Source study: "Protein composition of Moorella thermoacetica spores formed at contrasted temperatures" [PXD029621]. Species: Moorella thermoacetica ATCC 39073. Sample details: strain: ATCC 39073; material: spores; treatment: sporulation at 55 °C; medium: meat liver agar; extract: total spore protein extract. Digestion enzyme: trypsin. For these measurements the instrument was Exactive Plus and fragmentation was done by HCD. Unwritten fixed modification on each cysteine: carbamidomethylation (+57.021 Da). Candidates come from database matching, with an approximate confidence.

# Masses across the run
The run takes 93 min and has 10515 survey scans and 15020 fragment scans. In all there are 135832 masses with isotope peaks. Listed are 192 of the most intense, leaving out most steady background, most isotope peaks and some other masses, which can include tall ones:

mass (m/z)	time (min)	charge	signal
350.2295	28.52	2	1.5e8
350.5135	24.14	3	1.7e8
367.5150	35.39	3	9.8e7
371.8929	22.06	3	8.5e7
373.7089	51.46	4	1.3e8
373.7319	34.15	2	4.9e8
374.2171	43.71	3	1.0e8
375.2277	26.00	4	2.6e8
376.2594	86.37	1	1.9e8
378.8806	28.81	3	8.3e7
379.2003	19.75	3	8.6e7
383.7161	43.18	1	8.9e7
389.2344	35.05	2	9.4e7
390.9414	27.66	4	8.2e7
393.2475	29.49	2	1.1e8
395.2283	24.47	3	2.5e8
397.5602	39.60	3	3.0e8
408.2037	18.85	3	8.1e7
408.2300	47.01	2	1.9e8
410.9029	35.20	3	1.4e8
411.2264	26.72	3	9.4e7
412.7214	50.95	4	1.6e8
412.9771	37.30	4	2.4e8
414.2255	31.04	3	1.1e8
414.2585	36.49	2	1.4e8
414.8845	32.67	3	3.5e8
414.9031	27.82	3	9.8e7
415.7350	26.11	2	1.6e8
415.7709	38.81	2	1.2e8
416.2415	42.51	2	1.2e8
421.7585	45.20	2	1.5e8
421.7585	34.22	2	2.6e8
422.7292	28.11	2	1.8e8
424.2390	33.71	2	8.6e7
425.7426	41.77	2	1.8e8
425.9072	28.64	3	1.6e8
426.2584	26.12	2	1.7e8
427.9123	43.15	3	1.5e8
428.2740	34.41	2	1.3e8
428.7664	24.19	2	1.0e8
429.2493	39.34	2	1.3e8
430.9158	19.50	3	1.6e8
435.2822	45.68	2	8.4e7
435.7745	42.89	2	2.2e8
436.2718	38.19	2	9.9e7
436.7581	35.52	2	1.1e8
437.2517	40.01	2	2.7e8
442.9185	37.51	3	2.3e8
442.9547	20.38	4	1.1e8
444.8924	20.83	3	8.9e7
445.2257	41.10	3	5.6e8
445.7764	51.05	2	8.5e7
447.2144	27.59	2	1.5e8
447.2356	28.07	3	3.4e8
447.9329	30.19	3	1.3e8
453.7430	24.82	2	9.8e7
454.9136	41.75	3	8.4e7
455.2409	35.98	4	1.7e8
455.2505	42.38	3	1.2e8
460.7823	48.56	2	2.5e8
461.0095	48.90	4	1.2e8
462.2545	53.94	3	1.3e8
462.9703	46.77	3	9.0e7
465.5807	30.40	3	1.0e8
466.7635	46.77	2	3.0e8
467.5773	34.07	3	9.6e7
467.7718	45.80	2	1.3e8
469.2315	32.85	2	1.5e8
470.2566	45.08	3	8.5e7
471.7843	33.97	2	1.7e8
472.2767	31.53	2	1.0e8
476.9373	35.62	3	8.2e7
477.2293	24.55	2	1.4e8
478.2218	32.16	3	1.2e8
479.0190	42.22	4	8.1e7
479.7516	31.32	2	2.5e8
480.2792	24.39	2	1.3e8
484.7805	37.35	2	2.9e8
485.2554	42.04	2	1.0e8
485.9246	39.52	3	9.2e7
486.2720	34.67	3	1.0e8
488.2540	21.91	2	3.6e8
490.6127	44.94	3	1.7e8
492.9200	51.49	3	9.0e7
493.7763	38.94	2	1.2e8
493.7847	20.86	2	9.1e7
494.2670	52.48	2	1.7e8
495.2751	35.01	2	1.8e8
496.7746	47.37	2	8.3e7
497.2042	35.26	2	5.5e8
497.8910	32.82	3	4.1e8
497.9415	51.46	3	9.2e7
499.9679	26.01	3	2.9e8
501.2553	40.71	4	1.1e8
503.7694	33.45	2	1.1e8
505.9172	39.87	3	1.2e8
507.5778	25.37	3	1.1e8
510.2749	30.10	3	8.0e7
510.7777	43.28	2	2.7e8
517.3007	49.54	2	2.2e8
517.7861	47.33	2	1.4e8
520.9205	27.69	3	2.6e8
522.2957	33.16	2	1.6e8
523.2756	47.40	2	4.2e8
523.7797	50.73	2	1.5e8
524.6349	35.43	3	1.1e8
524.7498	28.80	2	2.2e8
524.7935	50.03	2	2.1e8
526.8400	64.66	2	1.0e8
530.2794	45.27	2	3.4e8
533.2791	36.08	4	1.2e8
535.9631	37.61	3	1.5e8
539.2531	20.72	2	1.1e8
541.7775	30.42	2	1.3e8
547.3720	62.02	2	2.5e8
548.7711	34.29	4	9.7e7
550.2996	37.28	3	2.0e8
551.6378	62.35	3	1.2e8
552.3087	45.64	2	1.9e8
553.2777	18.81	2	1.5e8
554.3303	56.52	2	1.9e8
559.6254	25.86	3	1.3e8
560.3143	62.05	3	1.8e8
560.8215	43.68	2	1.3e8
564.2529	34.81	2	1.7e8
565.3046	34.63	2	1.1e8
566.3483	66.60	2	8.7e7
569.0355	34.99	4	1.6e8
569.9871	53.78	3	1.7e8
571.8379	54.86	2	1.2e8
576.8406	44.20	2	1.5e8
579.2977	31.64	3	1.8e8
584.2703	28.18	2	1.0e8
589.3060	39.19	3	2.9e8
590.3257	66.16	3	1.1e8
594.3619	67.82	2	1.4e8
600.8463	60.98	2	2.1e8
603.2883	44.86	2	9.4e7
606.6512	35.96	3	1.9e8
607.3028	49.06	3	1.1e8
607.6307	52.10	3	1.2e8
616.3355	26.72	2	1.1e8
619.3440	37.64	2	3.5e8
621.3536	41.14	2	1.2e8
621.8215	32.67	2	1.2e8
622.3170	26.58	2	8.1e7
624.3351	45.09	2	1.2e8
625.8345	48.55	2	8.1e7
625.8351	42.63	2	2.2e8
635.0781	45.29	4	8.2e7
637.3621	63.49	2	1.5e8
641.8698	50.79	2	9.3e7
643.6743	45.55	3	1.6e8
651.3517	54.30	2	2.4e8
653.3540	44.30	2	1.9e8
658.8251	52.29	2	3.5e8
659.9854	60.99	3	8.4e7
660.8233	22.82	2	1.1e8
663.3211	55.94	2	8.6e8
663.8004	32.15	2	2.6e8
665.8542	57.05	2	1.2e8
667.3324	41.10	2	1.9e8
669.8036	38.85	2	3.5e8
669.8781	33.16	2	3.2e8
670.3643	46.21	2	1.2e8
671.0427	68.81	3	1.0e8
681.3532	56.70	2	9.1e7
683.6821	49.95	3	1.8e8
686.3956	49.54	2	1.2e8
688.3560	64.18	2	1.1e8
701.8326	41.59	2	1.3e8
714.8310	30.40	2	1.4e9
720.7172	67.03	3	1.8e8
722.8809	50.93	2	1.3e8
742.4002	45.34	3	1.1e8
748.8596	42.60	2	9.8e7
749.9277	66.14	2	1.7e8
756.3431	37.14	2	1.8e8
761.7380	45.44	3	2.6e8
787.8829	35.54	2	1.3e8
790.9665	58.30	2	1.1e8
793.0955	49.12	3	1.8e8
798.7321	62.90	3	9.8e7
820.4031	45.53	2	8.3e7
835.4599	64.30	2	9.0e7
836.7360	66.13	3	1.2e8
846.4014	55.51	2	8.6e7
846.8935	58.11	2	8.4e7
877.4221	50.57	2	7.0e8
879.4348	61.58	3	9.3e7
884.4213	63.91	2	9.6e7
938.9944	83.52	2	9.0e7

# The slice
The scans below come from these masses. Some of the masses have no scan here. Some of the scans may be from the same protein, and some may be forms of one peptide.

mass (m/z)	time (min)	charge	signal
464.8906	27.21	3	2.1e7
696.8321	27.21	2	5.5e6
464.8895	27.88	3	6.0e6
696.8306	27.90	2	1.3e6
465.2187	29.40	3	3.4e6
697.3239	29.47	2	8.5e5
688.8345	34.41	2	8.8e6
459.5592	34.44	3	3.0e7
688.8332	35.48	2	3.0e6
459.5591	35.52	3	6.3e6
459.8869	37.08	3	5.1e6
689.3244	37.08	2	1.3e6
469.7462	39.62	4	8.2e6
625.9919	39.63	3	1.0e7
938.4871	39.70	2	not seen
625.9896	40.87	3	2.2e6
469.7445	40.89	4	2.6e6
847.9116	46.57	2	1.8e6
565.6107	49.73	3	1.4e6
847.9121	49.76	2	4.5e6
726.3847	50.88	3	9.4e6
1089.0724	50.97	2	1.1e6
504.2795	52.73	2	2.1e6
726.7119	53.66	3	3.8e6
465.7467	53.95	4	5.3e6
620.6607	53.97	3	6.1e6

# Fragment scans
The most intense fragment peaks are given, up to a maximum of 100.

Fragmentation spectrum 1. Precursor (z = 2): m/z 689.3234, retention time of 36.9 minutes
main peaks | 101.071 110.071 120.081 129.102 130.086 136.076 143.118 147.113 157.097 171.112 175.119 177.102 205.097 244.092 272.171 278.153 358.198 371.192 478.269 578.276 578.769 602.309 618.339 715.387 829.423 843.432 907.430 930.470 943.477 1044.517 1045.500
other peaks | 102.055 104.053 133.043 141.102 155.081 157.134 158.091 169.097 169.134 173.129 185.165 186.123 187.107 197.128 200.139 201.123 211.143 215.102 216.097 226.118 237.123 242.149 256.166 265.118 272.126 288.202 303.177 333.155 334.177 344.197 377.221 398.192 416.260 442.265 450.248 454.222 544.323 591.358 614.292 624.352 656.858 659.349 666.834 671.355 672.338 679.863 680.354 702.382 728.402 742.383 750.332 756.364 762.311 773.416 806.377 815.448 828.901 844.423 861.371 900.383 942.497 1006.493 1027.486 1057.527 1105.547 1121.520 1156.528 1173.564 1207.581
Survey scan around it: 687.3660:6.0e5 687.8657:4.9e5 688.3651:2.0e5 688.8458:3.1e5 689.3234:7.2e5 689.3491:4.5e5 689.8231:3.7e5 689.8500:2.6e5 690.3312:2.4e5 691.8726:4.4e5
Shortlist: {"GFQDN(deam)SHLTVMK": "90%"}
Source protein: Carbon monoxide dehydrogenase/acetyl-CoA synthase subunit beta (P27989)
Annotated peaks: 101.071 is imm(Q); 104.053 is imm(M); 110.071 is imm(H); 120.081 is imm(F); 129.102 is y1-H2O; 130.086 is y1-NH3; 147.113 is y1; 177.102 is a2; 205.097 is b2; 278.153 is y2; 333.155 is b3; 377.221 is y3; 478.269 is y4; 578.276 is y10-H2O^2; 578.769 is y10-NH3^2; 591.358 is y5; 815.448 is y7; 900.383 is b8; 930.470 is y8; 1027.486 is y9-H2O; 1045.500 is y9; 1156.528 is y10-NH3; 1173.564 is y10

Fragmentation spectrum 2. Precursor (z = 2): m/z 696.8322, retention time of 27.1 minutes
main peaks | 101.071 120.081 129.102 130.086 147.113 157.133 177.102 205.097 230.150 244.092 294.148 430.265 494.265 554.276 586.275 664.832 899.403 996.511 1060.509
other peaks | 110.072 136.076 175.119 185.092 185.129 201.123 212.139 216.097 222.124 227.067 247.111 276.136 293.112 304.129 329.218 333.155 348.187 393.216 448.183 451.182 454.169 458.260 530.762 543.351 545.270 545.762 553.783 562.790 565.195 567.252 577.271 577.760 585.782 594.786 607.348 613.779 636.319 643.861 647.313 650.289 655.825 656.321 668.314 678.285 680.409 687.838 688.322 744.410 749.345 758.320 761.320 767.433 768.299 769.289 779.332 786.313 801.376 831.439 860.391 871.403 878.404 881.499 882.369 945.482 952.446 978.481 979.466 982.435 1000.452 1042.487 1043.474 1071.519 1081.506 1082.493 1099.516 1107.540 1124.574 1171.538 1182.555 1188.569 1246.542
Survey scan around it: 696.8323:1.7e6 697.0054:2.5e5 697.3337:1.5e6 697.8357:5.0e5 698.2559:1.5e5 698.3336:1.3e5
Relative to scan 1, this peptide measures about 15.02 Da heavier. Recurring here: scan 1's b2, b3 and y1. Moved by the same mass: scan 1's y8 to 945.482, y9 to 1060.509, y10 to 1188.569.
Shortlist: {"GFQDNSHLTVM(ox)K": "99%"}
Source protein: Carbon monoxide dehydrogenase/acetyl-CoA synthase subunit beta (P27989)
Annotated peaks: 101.071 is imm(Q); 110.072 is imm(H); 120.081 is imm(F); 129.102 is y1-H2O; 130.086 is y1-NH3; 147.113 is y1; 177.102 is a2; 201.123 is int TV; 205.097 is b2; 216.097 is int QD-CO; 230.150 is y2-CH4SO; 244.092 is int QD; 247.111 is int VM(ox); 276.136 is y2-H2O; 294.148 is y2; 329.218 is y3-CH4SO; 333.155 is b3; 393.216 is y3; 430.265 is y4-CH4SO; 448.183 is b4; 454.169 is int DNSH; 494.265 is y4; 530.762 is y9^2; 543.351 is y5-CH4SO; 562.790 is y10-CH4SO^2; 585.782 is y10-H2O^2; 586.275 is y10-NH3^2; 594.786 is y10^2; 607.348 is y5; 664.832 is prec-CH4SO^2; 680.409 is y6-CH4SO; 688.322 is prec-NH3^2; 744.410 is y6; 758.320 is a7; 768.299 is b7-H2O; 769.289 is b7-NH3; 786.313 is b7; 831.439 is y7; 871.403 is a8; 882.369 is b8-NH3; 899.403 is b8; 945.482 is y8; 982.435 is b9-H2O; 996.511 is y9-CH4SO; 1000.452 is b9; 1043.474 is y9-NH3; 1060.509 is y9; 1071.519 is a10; 1081.506 is b10-H2O; 1082.493 is b10-NH3; 1099.516 is b10; 1124.574 is y10-CH4SO; 1171.538 is y10-NH3; 1182.555 is b11-CH4SO; 1188.569 is y10; 1246.542 is b11

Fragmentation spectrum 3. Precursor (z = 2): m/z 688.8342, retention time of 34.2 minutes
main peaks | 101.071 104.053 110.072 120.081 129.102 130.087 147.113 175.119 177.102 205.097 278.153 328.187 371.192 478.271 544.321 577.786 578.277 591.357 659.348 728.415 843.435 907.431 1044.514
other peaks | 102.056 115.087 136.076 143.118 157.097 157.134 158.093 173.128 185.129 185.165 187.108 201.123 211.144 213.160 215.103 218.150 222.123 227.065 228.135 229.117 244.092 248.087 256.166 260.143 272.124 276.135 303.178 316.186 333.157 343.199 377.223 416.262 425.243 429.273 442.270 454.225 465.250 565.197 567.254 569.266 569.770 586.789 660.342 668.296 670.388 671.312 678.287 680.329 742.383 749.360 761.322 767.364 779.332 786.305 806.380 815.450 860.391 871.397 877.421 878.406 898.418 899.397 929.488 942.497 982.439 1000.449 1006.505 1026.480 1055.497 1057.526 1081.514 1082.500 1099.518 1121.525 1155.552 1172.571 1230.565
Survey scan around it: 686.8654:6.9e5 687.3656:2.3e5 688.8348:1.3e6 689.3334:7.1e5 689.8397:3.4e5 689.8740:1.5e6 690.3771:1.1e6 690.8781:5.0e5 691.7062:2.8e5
Relative to scan 1, this peptide measures about 0.98 Da lighter. Recurring here: that scan's b2, b3, y1, y2, y3, y4, y5 and y7. Moved by the same mass: scan 1's b8 to 899.397, y8 to 929.488, y9 to 1044.514, y10 to 1172.571.
Shortlist: {"GFQDNSHLTVMK": "99%"}
Source protein: Carbon monoxide dehydrogenase/acetyl-CoA synthase subunit beta (P27989)
Annotated peaks: 101.071 is imm(Q); 104.053 is imm(M); 110.072 is imm(H); 120.081 is imm(F); 129.102 is y1-H2O; 130.087 is y1-NH3; 147.113 is y1; 173.128 is int TV-CO; 177.102 is a2; 201.123 is int TV; 205.097 is b2; 244.092 is int QD; 260.143 is y2-H2O; 276.135 is int FQ; 278.153 is y2; 333.157 is b3; 377.223 is y3; 465.250 is y8^2; 478.271 is y4; 577.786 is y10-H2O^2; 578.277 is y10-NH3^2; 586.789 is y10^2; 591.357 is y5; 680.329 is prec-NH3^2; 728.415 is y6; 815.450 is y7; 899.397 is b8; 929.488 is y8; 982.439 is b9-H2O; 1000.449 is b9; 1044.514 is y9; 1081.514 is b10-H2O; 1082.500 is b10-NH3; 1099.518 is b10; 1155.552 is y10-NH3; 1172.571 is y10; 1230.565 is b11

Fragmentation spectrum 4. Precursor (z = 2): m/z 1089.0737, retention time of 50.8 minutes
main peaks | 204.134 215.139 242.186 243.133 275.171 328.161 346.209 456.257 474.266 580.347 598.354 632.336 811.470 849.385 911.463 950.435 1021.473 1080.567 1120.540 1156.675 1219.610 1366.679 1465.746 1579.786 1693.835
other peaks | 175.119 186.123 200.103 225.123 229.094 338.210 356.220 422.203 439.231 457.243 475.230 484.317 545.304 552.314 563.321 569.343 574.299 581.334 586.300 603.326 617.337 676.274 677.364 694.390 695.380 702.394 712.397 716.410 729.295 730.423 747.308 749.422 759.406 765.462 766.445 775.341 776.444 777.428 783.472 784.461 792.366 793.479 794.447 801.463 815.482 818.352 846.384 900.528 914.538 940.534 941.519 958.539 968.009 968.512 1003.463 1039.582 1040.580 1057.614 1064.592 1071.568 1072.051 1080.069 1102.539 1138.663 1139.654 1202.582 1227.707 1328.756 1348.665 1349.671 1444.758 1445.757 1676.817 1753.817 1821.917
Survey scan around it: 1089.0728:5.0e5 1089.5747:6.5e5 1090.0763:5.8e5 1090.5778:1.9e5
Shortlist: {"ELLKNNVFVVATGCSAQAAGK": "99%"}
Source protein: Carbon monoxide dehydrogenase/acetyl-CoA synthase subunit beta (P27989)
Annotated peaks: 186.123 is y2-H2O; 200.103 is int AQ; 204.134 is y2; 215.139 is a2; 225.123 is b2-H2O; 229.094 is int NN; 242.186 is int LK; 243.133 is b2; 275.171 is y3; 328.161 is int NNV; 338.210 is b3-H2O; 346.209 is y4; 356.220 is b3; 456.257 is int KNNV; 457.243 is y5-NH3; 474.266 is y5; 475.230 is int NNVF; 484.317 is b4; 545.304 is y6; 580.347 is b5-H2O; 581.334 is b5-NH3; 598.354 is b5; 632.336 is y7; 694.390 is b6-H2O; 712.397 is b6; 775.341 is y8-NH3; 783.472 is a7; 792.366 is y8; 794.447 is b7-NH3; 811.470 is b7; 849.385 is y9; 911.463 is y18^2; 950.435 is y10; 958.539 is b8; 968.009 is y19^2; 968.512 is y19^2+i; 1003.463 is y11-H2O; 1021.473 is y11; 1040.580 is b9-NH3; 1080.069 is prec-H2O^2; 1080.567 is prec-NH3^2; 1102.539 is y12-H2O; 1120.540 is y12; 1138.663 is b10-H2O; 1139.654 is b10-NH3; 1156.675 is b10; 1202.582 is y13-NH3; 1219.610 is y13; 1227.707 is b11; 1328.756 is b12; 1348.665 is y14-H2O; 1349.671 is y14-H2O+i; 1366.679 is y14; 1465.746 is y15; 1579.786 is y16; 1676.817 is y17-NH3; 1693.835 is y17; 1821.917 is y18

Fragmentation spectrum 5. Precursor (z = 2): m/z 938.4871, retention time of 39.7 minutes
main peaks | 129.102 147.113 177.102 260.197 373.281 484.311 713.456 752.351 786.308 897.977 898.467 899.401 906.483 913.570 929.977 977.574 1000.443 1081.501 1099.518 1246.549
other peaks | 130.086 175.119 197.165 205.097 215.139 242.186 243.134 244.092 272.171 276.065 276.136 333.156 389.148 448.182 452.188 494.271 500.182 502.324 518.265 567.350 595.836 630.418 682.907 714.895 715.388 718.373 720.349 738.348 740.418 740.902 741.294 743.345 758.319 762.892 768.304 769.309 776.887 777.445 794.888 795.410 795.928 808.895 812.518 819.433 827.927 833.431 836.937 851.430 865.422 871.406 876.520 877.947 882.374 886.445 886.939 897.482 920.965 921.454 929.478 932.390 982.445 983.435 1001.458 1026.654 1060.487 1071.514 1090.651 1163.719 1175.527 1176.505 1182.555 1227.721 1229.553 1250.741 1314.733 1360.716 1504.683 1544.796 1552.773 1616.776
Against scan 2, the neutral mass is about 483.31 Da heavier. Shared peaks include scan 2's b3, b4, b7, b8, b9, b10, b11 and y1. Moved by the same mass: scan 2's y2 to 777.445 (y6 here), y3 to 876.520 (y7 here), y4 to 977.574 (y8 here), y5 to 1090.651 (y9 here), y6 to 1227.721 (y10 here).
Shortlist: {"GFQDNSHLTVM(ox)KELLK": "99%"}
Source protein: Carbon monoxide dehydrogenase/acetyl-CoA synthase subunit beta (P27989)
Annotated peaks: 129.102 is y1-H2O; 130.086 is y1-NH3; 147.113 is y1; 177.102 is a2; 205.097 is b2; 215.139 is int LT; 242.186 is y2-H2O; 243.134 is int EL; 244.092 is int QD; 260.197 is y2; 276.136 is int FQ; 333.156 is b3; 373.281 is y3; 448.182 is b4; 484.311 is y4-H2O; 502.324 is y4; 518.265 is int M(ox)KEL; 630.418 is y5; 713.456 is y6-CH4SO; 714.895 is y12^2; 743.345 is b13-H2O^2; 752.351 is b13^2; 758.319 is a7; 768.304 is b7-H2O; 777.445 is y6; 786.308 is b7; 808.895 is b14^2; 812.518 is y7-CH4SO; 827.927 is y14-NH3^2; 865.422 is b15^2; 871.406 is a8; 876.520 is y7; 882.374 is b8-NH3; 899.401 is b8; 906.483 is prec-CH4SO^2; 913.570 is y8-CH4SO; 929.478 is prec-H2O^2; 929.977 is prec-NH3^2; 977.574 is y8; 982.445 is b9-H2O; 983.435 is b9-NH3; 1000.443 is b9; 1026.654 is y9-CH4SO; 1071.514 is a10; 1081.501 is b10-H2O; 1090.651 is y9; 1099.518 is b10; 1163.719 is y10-CH4SO; 1182.555 is b11-CH4SO; 1227.721 is y10; 1246.549 is b11; 1250.741 is y11-CH4SO; 1314.733 is y11; 1552.773 is b14-CH4SO; 1616.776 is b14

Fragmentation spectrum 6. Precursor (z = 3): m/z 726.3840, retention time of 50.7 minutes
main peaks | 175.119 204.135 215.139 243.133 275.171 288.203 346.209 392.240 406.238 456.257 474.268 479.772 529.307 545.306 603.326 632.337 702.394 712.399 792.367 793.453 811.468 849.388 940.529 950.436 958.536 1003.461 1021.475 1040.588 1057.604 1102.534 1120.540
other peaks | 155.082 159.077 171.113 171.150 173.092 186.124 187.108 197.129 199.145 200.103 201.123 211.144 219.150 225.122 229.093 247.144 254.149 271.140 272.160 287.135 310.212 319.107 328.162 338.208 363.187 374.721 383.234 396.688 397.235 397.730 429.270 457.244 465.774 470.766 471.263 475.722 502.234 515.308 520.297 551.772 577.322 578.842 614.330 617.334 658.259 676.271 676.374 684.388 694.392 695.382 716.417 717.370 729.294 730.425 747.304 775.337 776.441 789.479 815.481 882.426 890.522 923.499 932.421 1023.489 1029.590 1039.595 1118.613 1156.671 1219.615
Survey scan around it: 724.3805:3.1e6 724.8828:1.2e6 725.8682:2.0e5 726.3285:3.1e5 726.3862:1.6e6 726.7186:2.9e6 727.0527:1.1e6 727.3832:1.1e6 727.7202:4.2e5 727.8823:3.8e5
Same neutral mass as scan 4, at another charge and at about the same time. Shared peaks include scan 4's y6, y7, y8, y9, y10, y11, y12 and y13.
Shortlist: {"ELLKNNVFVVATGCSAQAAGK": "99%"}
Source protein: Carbon monoxide dehydrogenase/acetyl-CoA synthase subunit beta (P27989)
Annotated peaks: 155.082 is int AT-H2O; 159.077 is int TG; 171.113 is int VA; 171.150 is int VV-CO; 173.092 is int AT; 186.124 is y2-H2O; 187.108 is y2-NH3; 199.145 is int VV; 200.103 is int AQ; 204.135 is y2; 215.139 is a2; 219.150 is int VF-CO; 225.122 is b2-H2O; 229.093 is int NN; 243.133 is b2; 247.144 is int VF; 254.149 is int VAT-H2O; 271.140 is int AQA; 272.160 is int VAT; 275.171 is y3; 287.135 is int SAQ; 319.107 is int TGC; 328.162 is int NNV; 338.208 is b3-H2O; 346.209 is y4; 396.688 is y8^2; 397.235 is b7-H2O^2; 406.238 is b7^2; 456.257 is int KNNV; 457.244 is y5-NH3; 470.766 is b8-H2O^2; 471.263 is b8-NH3^2; 474.268 is y5; 475.722 is y10^2; 479.772 is b8^2; 502.234 is y11-H2O^2; 520.297 is b9-H2O^2; 529.307 is b9^2; 545.306 is y6; 551.772 is y12-H2O^2; 578.842 is b10^2; 614.330 is y7-H2O; 632.337 is y7; 684.388 is b13-H2O^2; 694.392 is b6-H2O; 712.399 is b6; 775.337 is y8-NH3; 792.367 is y8; 793.453 is b7-H2O; 811.468 is b7; 849.388 is y9; 932.421 is y10-H2O; 940.529 is b8-H2O; 950.436 is y10; 958.536 is b8; 1003.461 is y11-H2O; 1021.475 is y11; 1039.595 is b9-H2O; 1040.588 is b9-NH3; 1057.604 is b9; 1102.534 is y12-H2O; 1120.540 is y12; 1156.671 is b10; 1219.615 is y13

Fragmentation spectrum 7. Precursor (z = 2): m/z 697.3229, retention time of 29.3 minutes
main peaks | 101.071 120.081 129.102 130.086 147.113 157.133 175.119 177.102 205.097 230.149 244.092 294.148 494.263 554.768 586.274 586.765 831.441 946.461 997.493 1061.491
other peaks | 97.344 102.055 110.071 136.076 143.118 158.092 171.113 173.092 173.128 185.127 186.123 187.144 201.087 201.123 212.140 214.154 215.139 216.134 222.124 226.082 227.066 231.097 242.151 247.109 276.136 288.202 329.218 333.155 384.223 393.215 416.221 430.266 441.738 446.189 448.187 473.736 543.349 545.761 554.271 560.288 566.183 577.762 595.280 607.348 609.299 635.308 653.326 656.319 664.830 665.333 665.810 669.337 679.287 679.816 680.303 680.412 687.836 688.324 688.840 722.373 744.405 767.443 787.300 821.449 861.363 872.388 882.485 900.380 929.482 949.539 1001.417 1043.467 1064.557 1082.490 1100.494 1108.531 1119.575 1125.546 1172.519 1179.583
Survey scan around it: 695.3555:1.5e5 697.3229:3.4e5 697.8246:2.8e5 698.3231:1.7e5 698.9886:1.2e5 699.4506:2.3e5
Relative to scan 2, this peptide measures about 0.98 Da heavier. The peaks in common include scan 2's b4, y1, y2, y3, y4, y5, y6 and y7. Moved by the same mass: scan 2's b7 to 787.300, b8 to 900.380, b9 to 1001.417, b10 to 1100.494, y8 to 946.461.
Shortlist: {"GFQDN(deam)SHLTVM(ox)K": "99%"}
Source protein: Carbon monoxide dehydrogenase/acetyl-CoA synthase subunit beta (P27989)
Annotated peaks: 101.071 is imm(Q); 110.071 is imm(H); 120.081 is imm(F); 129.102 is y1-H2O; 130.086 is y1-NH3; 147.113 is y1; 173.128 is int TV-CO; 177.102 is a2; 187.144 is int LT-CO; 201.123 is int TV; 205.097 is b2; 215.139 is int LT; 230.149 is y2-CH4SO; 244.092 is int QD; 247.109 is int VM(ox); 276.136 is y2-H2O; 294.148 is y2; 329.218 is y3-CH4SO; 333.155 is b3; 384.223 is y7-CH4SO^2; 393.215 is y3; 416.221 is y7^2; 430.266 is y4-CH4SO; 441.738 is y8-CH4SO^2; 448.187 is b4; 473.736 is y8^2; 494.263 is y4; 543.349 is y5-CH4SO; 586.274 is y10-H2O^2; 586.765 is y10-NH3^2; 595.280 is y10^2; 607.348 is y5; 680.412 is y6-CH4SO; 688.324 is prec-H2O^2; 744.405 is y6; 767.443 is y7-CH4SO; 787.300 is b7; 831.441 is y7; 872.388 is a8; 900.380 is b8; 946.461 is y8; 997.493 is y9-CH4SO; 1001.417 is b9; 1043.467 is y9-H2O; 1061.491 is y9; 1082.490 is b10-H2O; 1100.494 is b10; 1125.546 is y10-CH4SO; 1172.519 is y10-NH3

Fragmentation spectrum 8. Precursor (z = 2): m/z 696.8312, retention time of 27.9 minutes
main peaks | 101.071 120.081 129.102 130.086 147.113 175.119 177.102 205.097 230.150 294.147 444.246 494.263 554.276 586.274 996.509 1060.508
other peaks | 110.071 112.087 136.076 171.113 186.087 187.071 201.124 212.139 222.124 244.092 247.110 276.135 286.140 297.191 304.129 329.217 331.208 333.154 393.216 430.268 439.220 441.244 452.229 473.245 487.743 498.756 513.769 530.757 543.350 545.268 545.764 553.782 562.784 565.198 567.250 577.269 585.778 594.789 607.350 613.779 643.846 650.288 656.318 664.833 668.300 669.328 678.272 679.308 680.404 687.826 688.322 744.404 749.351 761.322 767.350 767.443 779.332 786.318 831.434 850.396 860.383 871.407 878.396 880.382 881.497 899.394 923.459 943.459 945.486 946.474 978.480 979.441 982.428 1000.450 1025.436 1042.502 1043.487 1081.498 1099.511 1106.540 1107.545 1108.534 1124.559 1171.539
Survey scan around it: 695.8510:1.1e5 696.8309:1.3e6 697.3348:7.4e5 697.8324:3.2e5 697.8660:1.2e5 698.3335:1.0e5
Same precursor as scan 2. Recurring here: that scan's y4, y5, y6, y7, y8, y9, y9^2 and y10^2.
Shortlist: {"GFQDNSHLTVM(ox)K": "99%"}
Source protein: Carbon monoxide dehydrogenase/acetyl-CoA synthase subunit beta (P27989)
Annotated peaks: 101.071 is imm(Q); 110.071 is imm(H); 120.081 is imm(F); 129.102 is y1-H2O; 130.086 is y1-NH3; 147.113 is y1; 177.102 is a2; 201.124 is int TV; 205.097 is b2; 230.150 is y2-CH4SO; 244.092 is int QD; 247.110 is int VM(ox); 276.135 is y2-H2O; 294.147 is y2; 329.217 is y3-CH4SO; 333.154 is b3; 393.216 is y3; 430.268 is y4-CH4SO; 441.244 is y8-CH4SO^2; 473.245 is y8^2; 494.263 is y4; 498.756 is y9-CH4SO^2; 530.757 is y9^2; 543.350 is y5-CH4SO; 562.784 is y10-CH4SO^2; 585.778 is y10-H2O^2; 586.274 is y10-NH3^2; 594.789 is y10^2; 607.350 is y5; 664.833 is prec-CH4SO^2; 680.404 is y6-CH4SO; 687.826 is prec-H2O^2; 688.322 is prec-NH3^2; 744.404 is y6; 767.443 is y7-CH4SO; 786.318 is b7; 831.434 is y7; 871.407 is a8; 899.394 is b8; 945.486 is y8; 982.428 is b9-H2O; 996.509 is y9-CH4SO; 1000.450 is b9; 1042.502 is y9-H2O; 1043.487 is y9-NH3; 1060.508 is y9; 1081.498 is b10-H2O; 1099.511 is b10; 1171.539 is y10-NH3

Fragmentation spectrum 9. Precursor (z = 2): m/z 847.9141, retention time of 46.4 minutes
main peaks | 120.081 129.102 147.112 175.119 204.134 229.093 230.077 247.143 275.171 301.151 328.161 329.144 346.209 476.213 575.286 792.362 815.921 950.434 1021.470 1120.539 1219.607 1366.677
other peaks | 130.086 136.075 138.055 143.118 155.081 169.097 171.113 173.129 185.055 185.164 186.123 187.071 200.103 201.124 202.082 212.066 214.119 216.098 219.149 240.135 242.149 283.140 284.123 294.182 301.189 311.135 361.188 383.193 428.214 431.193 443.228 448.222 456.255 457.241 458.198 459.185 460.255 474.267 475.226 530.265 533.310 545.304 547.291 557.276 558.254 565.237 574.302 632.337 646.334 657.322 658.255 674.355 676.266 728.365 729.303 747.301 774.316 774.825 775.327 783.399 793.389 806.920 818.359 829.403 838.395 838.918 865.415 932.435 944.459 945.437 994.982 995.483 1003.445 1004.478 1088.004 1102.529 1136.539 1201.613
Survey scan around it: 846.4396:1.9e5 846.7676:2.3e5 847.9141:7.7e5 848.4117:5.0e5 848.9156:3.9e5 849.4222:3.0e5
Against scan 6, the neutral mass is about 482.32 Da lighter. The peaks in common include scan 6's y5, y6, y7, y8, y10, y11, y12 and y13. Moved by the same mass: scan 6's b6 to 230.077 (b2 here), b7 to 329.144 (b3 here), b8 to 476.213 (b4 here), b9 to 575.286 (b5 here), b10 to 674.355 (b6 here).
Shortlist: {"NN(deam)VFVVATGCSAQAAGK": "95%"}
Source protein: Carbon monoxide dehydrogenase/acetyl-CoA synthase subunit beta (P27989)
Annotated peaks: 120.081 is imm(F); 129.102 is y1-H2O; 130.086 is y1-NH3; 143.118 is int VA-CO; 147.112 is y1; 171.113 is int VA; 186.123 is y2-H2O; 200.103 is int AQ; 202.082 is a2; 204.134 is y2; 212.066 is b2-H2O; 219.149 is int VF-CO; 230.077 is b2; 247.143 is int VF; 275.171 is y3; 301.151 is a3; 311.135 is b3-H2O; 328.161 is int QAAG; 329.144 is b3; 346.209 is y4; 448.222 is a4; 457.241 is y5-NH3; 458.198 is b4-H2O; 459.185 is b4-NH3; 474.267 is y5; 476.213 is b4; 545.304 is y6; 557.276 is b5-H2O; 558.254 is b5-NH3; 575.286 is b5; 632.337 is y7; 657.322 is b6-NH3; 674.355 is b6; 728.365 is b7-NH3; 792.362 is y8; 829.403 is b8-NH3; 950.434 is y10; 1021.470 is y11; 1102.529 is y12-H2O; 1120.539 is y12; 1219.607 is y13; 1366.677 is y14

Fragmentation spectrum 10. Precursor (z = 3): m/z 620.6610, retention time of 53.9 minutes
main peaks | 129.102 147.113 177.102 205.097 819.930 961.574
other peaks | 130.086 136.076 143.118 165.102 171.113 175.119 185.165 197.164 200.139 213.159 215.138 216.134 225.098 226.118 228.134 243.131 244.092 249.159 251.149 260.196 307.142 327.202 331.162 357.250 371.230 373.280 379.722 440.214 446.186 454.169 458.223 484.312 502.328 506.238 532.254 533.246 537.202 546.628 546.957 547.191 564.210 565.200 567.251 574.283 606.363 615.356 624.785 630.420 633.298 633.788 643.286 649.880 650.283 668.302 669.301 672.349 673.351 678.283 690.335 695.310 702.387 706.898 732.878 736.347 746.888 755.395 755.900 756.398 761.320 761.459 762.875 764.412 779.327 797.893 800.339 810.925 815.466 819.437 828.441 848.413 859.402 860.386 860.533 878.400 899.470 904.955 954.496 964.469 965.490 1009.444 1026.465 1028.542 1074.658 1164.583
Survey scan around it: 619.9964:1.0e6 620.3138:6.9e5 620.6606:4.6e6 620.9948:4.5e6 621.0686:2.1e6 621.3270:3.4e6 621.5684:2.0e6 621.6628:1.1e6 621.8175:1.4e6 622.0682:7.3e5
Compared with scan 5, the neutral mass is about 16.00 Da lighter. The peaks in common include that scan's b2, y1, y2, y3, y4 and y5. Shifted by that mass, divided by the ion's charge: scan 5's y6 to 761.459, y7 to 860.533, y8 to 961.574, y9 to 1074.658, y12^2 to 706.898.
Shortlist: {"GFQDNSHLTVMKELLK": "99%"}
Source protein: Carbon monoxide dehydrogenase/acetyl-CoA synthase subunit beta (P27989)
Annotated peaks: 129.102 is y1-H2O; 130.086 is y1-NH3; 147.113 is y1; 177.102 is a2; 205.097 is b2; 215.138 is int LT; 225.098 is int SH; 244.092 is int QD; 251.149 is int HL; 260.196 is y2; 371.230 is int KEL; 373.280 is y3; 454.169 is int DNSH; 484.312 is y4-H2O; 502.328 is y4; 606.363 is y10^2; 630.420 is y5; 649.880 is y11^2; 706.898 is y12^2; 755.900 is y13-NH3^2; 756.398 is y13-NH3^2+i; 761.459 is y6; 764.412 is y13^2; 819.437 is y14-H2O^2; 819.930 is y14-NH3^2; 828.441 is y14^2; 860.533 is y7; 961.574 is y8; 1074.658 is y9

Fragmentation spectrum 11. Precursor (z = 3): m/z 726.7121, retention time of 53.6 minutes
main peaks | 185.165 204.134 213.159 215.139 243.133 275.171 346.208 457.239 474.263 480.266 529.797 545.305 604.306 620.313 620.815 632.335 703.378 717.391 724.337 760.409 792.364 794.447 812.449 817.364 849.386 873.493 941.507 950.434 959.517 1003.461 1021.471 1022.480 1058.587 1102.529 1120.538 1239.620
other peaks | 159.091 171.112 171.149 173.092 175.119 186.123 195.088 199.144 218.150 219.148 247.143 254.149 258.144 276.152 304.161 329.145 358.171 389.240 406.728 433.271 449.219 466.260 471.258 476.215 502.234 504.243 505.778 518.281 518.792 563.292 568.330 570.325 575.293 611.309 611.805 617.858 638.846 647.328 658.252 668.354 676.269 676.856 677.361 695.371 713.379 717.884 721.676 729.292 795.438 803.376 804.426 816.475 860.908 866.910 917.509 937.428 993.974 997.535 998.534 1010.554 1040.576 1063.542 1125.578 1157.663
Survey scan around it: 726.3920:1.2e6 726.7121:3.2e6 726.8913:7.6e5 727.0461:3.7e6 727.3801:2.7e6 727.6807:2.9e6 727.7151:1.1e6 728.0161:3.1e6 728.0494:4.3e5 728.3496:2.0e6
Against scan 4, the neutral mass is about 0.98 Da heavier. The peaks in common include scan 4's y5, y6, y7, y8, y9, y10, y11 and y12. Moved by the same mass: that scan's b6 to 713.379, b7 to 812.449, b8 to 959.517, b10 to 1157.663.
Shortlist: {"ELLKNN(deam)VFVVATGCSAQAAGK": "50%", "ELLKN(deam)NVFVVATGCSAQAAGK": "45%"}
Positional isomers that this scan does not fully resolve.
Source protein: Carbon monoxide dehydrogenase/acetyl-CoA synthase subunit beta (P27989)
Annotated peaks, assuming the first: 171.112 is int VA; 171.149 is int VV-CO; 173.092 is int AT; 186.123 is y2-H2O; 199.144 is int VV; 204.134 is y2; 215.139 is a2; 219.148 is int VF-CO; 243.133 is b2; 247.143 is int VF; 258.144 is y3-NH3; 275.171 is y3; 329.145 is int NN(deam)V; 346.208 is y4; 358.171 is int KNN(deam); 406.728 is b7^2; 457.239 is y5-NH3; 471.258 is b8-H2O^2; 474.263 is y5; 476.215 is int NN(deam)VF; 480.266 is b8^2; 502.234 is y11-H2O^2; 529.797 is b9^2; 545.305 is y6; 570.325 is b10-H2O^2; 632.335 is y7; 695.371 is b6-H2O; 713.379 is b6; 792.364 is y8; 794.447 is b7-H2O; 812.449 is b7; 849.386 is y9; 941.507 is b8-H2O; 950.434 is y10; 959.517 is b8; 1003.461 is y11-H2O; 1021.471 is y11; 1022.480 is y11+i; 1040.576 is b9-H2O; 1058.587 is b9; 1102.529 is y12-H2O; 1120.538 is y12; 1157.663 is b10

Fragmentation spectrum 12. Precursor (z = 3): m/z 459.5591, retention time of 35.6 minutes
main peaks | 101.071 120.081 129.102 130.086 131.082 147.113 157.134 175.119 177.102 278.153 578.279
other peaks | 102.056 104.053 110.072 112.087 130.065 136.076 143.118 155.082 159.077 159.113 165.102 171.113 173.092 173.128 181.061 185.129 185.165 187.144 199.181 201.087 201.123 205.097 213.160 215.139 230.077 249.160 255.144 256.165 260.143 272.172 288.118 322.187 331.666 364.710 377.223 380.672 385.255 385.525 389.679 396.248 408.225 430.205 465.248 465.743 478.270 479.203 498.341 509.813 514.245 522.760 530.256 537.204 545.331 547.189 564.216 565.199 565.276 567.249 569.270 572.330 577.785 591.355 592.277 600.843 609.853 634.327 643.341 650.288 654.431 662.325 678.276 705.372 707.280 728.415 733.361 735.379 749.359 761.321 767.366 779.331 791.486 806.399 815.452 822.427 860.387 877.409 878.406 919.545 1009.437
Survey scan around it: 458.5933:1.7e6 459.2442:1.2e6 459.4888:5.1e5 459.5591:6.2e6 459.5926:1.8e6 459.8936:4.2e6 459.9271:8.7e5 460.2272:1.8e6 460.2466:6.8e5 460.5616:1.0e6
Same neutral mass as scan 3, in a different charge state. The peaks in common include scan 3's y1, y2, y3, y4, y5, y6, y7 and y8^2.
Shortlist: {"GFQDNSHLTVMK": "99%"}
Source protein: Carbon monoxide dehydrogenase/acetyl-CoA synthase subunit beta (P27989)
Annotated peaks: 101.071 is imm(Q); 104.053 is imm(M); 110.072 is imm(H); 120.081 is imm(F); 129.102 is y1-H2O; 130.086 is y1-NH3; 147.113 is y1; 173.128 is int TV-CO; 177.102 is a2; 187.144 is int LT-CO; 201.123 is int TV; 205.097 is b2; 215.139 is int LT; 230.077 is int DN; 260.143 is y2-H2O; 278.153 is y2; 364.710 is y6^2; 377.223 is y3; 408.225 is y7^2; 465.248 is y8^2; 478.270 is y4; 514.245 is y9-NH3^2; 522.760 is y9^2; 577.785 is y10-H2O^2; 578.279 is y10-NH3^2; 591.355 is y5; 728.415 is y6; 815.452 is y7

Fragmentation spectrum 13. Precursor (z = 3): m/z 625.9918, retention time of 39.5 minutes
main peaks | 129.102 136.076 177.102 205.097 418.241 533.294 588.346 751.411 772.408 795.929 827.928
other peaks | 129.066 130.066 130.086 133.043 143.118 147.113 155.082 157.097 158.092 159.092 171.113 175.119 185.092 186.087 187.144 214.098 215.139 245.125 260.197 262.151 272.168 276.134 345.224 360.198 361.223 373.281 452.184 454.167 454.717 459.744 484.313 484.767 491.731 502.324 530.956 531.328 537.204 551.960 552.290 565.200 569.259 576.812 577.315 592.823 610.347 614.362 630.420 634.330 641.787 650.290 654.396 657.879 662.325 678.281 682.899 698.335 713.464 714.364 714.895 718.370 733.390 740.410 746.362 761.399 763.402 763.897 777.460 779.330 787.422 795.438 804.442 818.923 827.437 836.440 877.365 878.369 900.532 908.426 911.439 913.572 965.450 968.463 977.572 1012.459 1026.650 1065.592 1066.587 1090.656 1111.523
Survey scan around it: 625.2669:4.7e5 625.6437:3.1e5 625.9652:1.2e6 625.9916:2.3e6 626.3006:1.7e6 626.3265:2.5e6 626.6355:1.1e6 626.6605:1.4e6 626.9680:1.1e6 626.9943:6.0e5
The same neutral mass as scan 5, in a different charge state and at about the same time. The peaks in common include that scan's y2, y3, y4, y5, y6, y8, y9 and y12^2.
Shortlist: {"GFQDNSHLTVM(ox)KELLK": "99%"}
Source protein: Carbon monoxide dehydrogenase/acetyl-CoA synthase subunit beta (P27989)
Annotated peaks: 129.102 is y1-H2O; 130.086 is y1-NH3; 147.113 is y1; 177.102 is a2; 187.144 is y3^2; 205.097 is b2; 260.197 is y2; 373.281 is y3; 454.167 is int DNSH; 484.313 is y4-H2O; 502.324 is y4; 614.362 is y10^2; 630.420 is y5; 657.879 is y11^2; 682.899 is y12-CH4SO^2; 714.895 is y12^2; 740.410 is y13-CH4SO^2; 763.402 is y13-H2O^2; 763.897 is y13-NH3^2; 772.408 is y13^2; 777.460 is y6; 804.442 is y14-CH4SO^2; 827.437 is y14-H2O^2; 827.928 is y14-NH3^2; 836.440 is y14^2; 913.572 is y8-CH4SO; 977.572 is y8; 1026.650 is y9-CH4SO; 1090.656 is y9
Another precursor seems to contribute: GQEHPIVM(ox)GCYGIGVSR (3+), giving 175.119 is y1; 186.087 is b2; 262.151 is y2; 361.223 is y3; 418.241 is y4; 531.328 is y5; 588.346 is y6; 662.325 is b6; 751.411 is y7; 761.399 is b7; 908.426 is b8; 911.439 is y8; 965.450 is b9; 968.463 is y9

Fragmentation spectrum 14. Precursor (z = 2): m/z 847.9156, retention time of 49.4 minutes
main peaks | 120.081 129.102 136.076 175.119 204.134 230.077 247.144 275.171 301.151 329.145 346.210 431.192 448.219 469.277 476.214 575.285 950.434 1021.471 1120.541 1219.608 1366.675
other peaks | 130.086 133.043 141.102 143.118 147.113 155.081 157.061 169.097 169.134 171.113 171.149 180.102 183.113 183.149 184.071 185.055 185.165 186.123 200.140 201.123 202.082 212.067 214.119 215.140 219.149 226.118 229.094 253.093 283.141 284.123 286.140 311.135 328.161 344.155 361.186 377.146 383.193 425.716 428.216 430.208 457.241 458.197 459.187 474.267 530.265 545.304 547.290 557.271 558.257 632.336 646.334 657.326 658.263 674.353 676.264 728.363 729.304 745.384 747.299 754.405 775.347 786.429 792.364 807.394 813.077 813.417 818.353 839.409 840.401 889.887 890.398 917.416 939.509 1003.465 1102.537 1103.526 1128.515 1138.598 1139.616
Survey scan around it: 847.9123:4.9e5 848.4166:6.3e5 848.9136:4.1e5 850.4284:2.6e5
Same precursor as scan 9, but 3 min later. Recurring here: scan 9's y6, y7, y8, y10, y11, y12, y13 and y14.
Shortlist: {"NN(deam)VFVVATGCSAQAAGK": "95%"}
Source protein: Carbon monoxide dehydrogenase/acetyl-CoA synthase subunit beta (P27989)
Annotated peaks: 120.081 is imm(F); 129.102 is y1-H2O; 130.086 is y1-NH3; 133.043 is imm(C(cam)); 143.118 is int VA-CO; 147.113 is y1; 171.113 is int VA; 186.123 is y2-H2O; 202.082 is a2; 204.134 is y2; 212.067 is b2-H2O; 219.149 is int VF-CO; 230.077 is b2; 247.144 is int VF; 275.171 is y3; 301.151 is a3; 311.135 is b3-H2O; 328.161 is int QAAG; 329.145 is b3; 346.210 is y4; 448.219 is a4; 457.241 is y5-NH3; 459.187 is b4-NH3; 474.267 is y5; 476.214 is b4; 545.304 is y6; 547.290 is a5; 557.271 is b5-H2O; 558.257 is b5-NH3; 575.285 is b5; 632.336 is y7; 657.326 is b6-NH3; 674.353 is b6; 728.363 is b7-NH3; 745.384 is b7; 775.347 is y8-NH3; 792.364 is y8; 950.434 is y10; 1003.465 is y11-H2O; 1021.471 is y11; 1102.537 is y12-H2O; 1120.541 is y12; 1219.608 is y13; 1366.675 is y14

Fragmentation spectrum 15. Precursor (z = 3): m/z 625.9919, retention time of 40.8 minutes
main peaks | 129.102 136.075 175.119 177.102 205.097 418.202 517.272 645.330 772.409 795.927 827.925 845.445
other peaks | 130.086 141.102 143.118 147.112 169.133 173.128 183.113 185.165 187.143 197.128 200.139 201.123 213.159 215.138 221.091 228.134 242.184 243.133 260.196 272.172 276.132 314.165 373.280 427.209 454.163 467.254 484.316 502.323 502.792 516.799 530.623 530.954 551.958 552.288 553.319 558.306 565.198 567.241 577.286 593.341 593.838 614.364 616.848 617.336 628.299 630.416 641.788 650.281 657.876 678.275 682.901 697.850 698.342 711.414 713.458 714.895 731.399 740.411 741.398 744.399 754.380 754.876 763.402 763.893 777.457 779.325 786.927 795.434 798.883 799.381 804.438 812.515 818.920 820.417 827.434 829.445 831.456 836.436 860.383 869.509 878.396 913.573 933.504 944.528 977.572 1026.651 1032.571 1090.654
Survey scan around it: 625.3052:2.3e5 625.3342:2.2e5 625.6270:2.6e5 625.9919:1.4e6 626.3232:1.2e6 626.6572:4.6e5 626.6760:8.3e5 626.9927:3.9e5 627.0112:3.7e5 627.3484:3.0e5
Same precursor as scan 13. The peaks in common include that scan's y6, y8, y9, y10^2, y11^2, y12^2, y13^2 and y14^2.
Shortlist: {"GFQDNSHLTVM(ox)KELLK": "99%"}
Source protein: Carbon monoxide dehydrogenase/acetyl-CoA synthase subunit beta (P27989)
Annotated peaks: 129.102 is y1-H2O; 130.086 is y1-NH3; 147.112 is y1; 177.102 is a2; 187.143 is y3^2; 205.097 is b2; 242.184 is y2-H2O; 260.196 is y2; 373.280 is y3; 484.316 is y4-H2O; 502.323 is y4; 614.364 is y10^2; 630.416 is y5; 657.876 is y11^2; 682.901 is y12-CH4SO^2; 713.458 is y6-CH4SO; 714.895 is y12^2; 740.411 is y13-CH4SO^2; 763.402 is y13-H2O^2; 763.893 is y13-NH3^2; 772.409 is y13^2; 777.457 is y6; 804.438 is y14-CH4SO^2; 827.434 is y14-H2O^2; 827.925 is y14-NH3^2; 836.436 is y14^2; 913.573 is y8-CH4SO; 977.572 is y8; 1026.651 is y9-CH4SO; 1090.654 is y9

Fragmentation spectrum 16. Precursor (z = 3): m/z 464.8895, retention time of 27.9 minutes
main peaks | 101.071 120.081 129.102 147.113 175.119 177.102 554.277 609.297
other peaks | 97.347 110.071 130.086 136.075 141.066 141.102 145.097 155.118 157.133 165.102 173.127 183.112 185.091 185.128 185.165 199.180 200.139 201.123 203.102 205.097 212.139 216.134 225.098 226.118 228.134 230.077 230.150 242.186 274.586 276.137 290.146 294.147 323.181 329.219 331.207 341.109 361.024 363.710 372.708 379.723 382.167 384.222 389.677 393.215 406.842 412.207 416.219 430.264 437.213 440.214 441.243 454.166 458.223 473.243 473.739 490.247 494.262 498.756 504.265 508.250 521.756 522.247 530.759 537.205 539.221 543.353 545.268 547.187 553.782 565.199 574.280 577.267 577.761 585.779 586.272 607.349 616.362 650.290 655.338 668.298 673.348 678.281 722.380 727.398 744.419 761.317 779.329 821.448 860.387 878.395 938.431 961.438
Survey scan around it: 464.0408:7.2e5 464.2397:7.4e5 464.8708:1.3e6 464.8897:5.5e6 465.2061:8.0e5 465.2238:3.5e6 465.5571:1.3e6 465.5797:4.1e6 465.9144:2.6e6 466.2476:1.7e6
The same neutral mass as scan 8, in a different charge state and at about the same time. Shared peaks include scan 8's b2, y1, y2, y3, y4, y5, y8^2 and y9^2.
Shortlist: {"GFQDNSHLTVM(ox)K": "99%"}
Source protein: Carbon monoxide dehydrogenase/acetyl-CoA synthase subunit beta (P27989)
Annotated peaks: 101.071 is imm(Q); 110.071 is imm(H); 120.081 is imm(F); 129.102 is y1-H2O; 130.086 is y1-NH3; 147.113 is y1; 173.127 is int TV-CO; 177.102 is a2; 183.112 is int TV-H2O; 201.123 is int TV; 205.097 is b2; 225.098 is int SH; 230.077 is int DN; 230.150 is y2-CH4SO; 276.137 is y2-H2O; 294.147 is y2; 329.219 is y3-CH4SO; 372.708 is y6^2; 384.222 is y7-CH4SO^2; 393.215 is y3; 416.219 is y7^2; 430.264 is y4-CH4SO; 441.243 is y8-CH4SO^2; 454.166 is int DNSH; 473.243 is y8^2; 494.262 is y4; 498.756 is y9-CH4SO^2; 521.756 is y9-H2O^2; 522.247 is y9-NH3^2; 530.759 is y9^2; 585.779 is y10-H2O^2; 586.272 is y10-NH3^2; 607.349 is y5
Another precursor seems to contribute: SKDDKVITAFDR (3+), giving 175.119 is y1; 216.134 is b2; 290.146 is y2; 437.213 is y3; 508.250 is y4; 574.280 is b5; 609.297 is y5; 673.348 is b6; 722.380 is y6; 821.448 is y7

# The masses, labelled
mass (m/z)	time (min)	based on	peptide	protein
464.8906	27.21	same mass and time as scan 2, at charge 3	GFQDNSHLTVM(ox)K	Carbon monoxide dehydrogenase/acetyl-CoA synthase subunit beta (P27989)
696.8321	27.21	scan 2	GFQDNSHLTVM(ox)K	Carbon monoxide dehydrogenase/acetyl-CoA synthase subunit beta (P27989)
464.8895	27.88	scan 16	GFQDNSHLTVM(ox)K	Carbon monoxide dehydrogenase/acetyl-CoA synthase subunit beta (P27989)
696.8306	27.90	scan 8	GFQDNSHLTVM(ox)K	Carbon monoxide dehydrogenase/acetyl-CoA synthase subunit beta (P27989)
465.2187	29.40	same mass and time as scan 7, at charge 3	GFQDN(deam)SHLTVM(ox)K	Carbon monoxide dehydrogenase/acetyl-CoA synthase subunit beta (P27989)
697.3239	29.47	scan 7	GFQDN(deam)SHLTVM(ox)K	Carbon monoxide dehydrogenase/acetyl-CoA synthase subunit beta (P27989)
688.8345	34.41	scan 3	GFQDNSHLTVMK	Carbon monoxide dehydrogenase/acetyl-CoA synthase subunit beta (P27989)
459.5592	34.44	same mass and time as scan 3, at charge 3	GFQDNSHLTVMK	Carbon monoxide dehydrogenase/acetyl-CoA synthase subunit beta (P27989)
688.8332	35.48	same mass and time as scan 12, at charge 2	GFQDNSHLTVMK	Carbon monoxide dehydrogenase/acetyl-CoA synthase subunit beta (P27989)
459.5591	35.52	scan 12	GFQDNSHLTVMK	Carbon monoxide dehydrogenase/acetyl-CoA synthase subunit beta (P27989)
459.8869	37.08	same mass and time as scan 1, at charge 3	GFQDN(deam)SHLTVMK	Carbon monoxide dehydrogenase/acetyl-CoA synthase subunit beta (P27989)
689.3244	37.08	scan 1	GFQDN(deam)SHLTVMK	Carbon monoxide dehydrogenase/acetyl-CoA synthase subunit beta (P27989)
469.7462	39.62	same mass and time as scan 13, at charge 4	GFQDNSHLTVM(ox)KELLK	Carbon monoxide dehydrogenase/acetyl-CoA synthase subunit beta (P27989)
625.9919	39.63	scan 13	GFQDNSHLTVM(ox)KELLK	Carbon monoxide dehydrogenase/acetyl-CoA synthase subunit beta (P27989)
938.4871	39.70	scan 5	GFQDNSHLTVM(ox)KELLK	Carbon monoxide dehydrogenase/acetyl-CoA synthase subunit beta (P27989)
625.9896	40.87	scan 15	GFQDNSHLTVM(ox)KELLK	Carbon monoxide dehydrogenase/acetyl-CoA synthase subunit beta (P27989)
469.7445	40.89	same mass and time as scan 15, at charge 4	GFQDNSHLTVM(ox)KELLK	Carbon monoxide dehydrogenase/acetyl-CoA synthase subunit beta (P27989)
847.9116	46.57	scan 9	NN(deam)VFVVATGCSAQAAGK	Carbon monoxide dehydrogenase/acetyl-CoA synthase subunit beta (P27989)
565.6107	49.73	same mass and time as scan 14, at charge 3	NN(deam)VFVVATGCSAQAAGK	Carbon monoxide dehydrogenase/acetyl-CoA synthase subunit beta (P27989)
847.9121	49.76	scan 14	NN(deam)VFVVATGCSAQAAGK	Carbon monoxide dehydrogenase/acetyl-CoA synthase subunit beta (P27989)
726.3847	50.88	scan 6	ELLKNNVFVVATGCSAQAAGK	Carbon monoxide dehydrogenase/acetyl-CoA synthase subunit beta (P27989)
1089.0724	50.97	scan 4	ELLKNNVFVVATGCSAQAAGK	Carbon monoxide dehydrogenase/acetyl-CoA synthase subunit beta (P27989)
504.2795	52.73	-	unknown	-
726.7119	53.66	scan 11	ELLKNN(deam)VFVVATGCSAQAAGK (site uncertain)	Carbon monoxide dehydrogenase/acetyl-CoA synthase subunit beta (P27989)
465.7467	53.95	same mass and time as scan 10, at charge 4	GFQDNSHLTVMKELLK	Carbon monoxide dehydrogenase/acetyl-CoA synthase subunit beta (P27989)
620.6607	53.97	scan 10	GFQDNSHLTVMKELLK	Carbon monoxide dehydrogenase/acetyl-CoA synthase subunit beta (P27989)

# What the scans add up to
- Scans 1, 2, 3, 4, 5, 6, 7, 8, 9, 10, 11, 12, 13, 14, 15 and 16: 4 peptides of Carbon monoxide dehydrogenase/acetyl-CoA synthase subunit beta (P27989). These scans cover residues 475-507 of its 674 residues.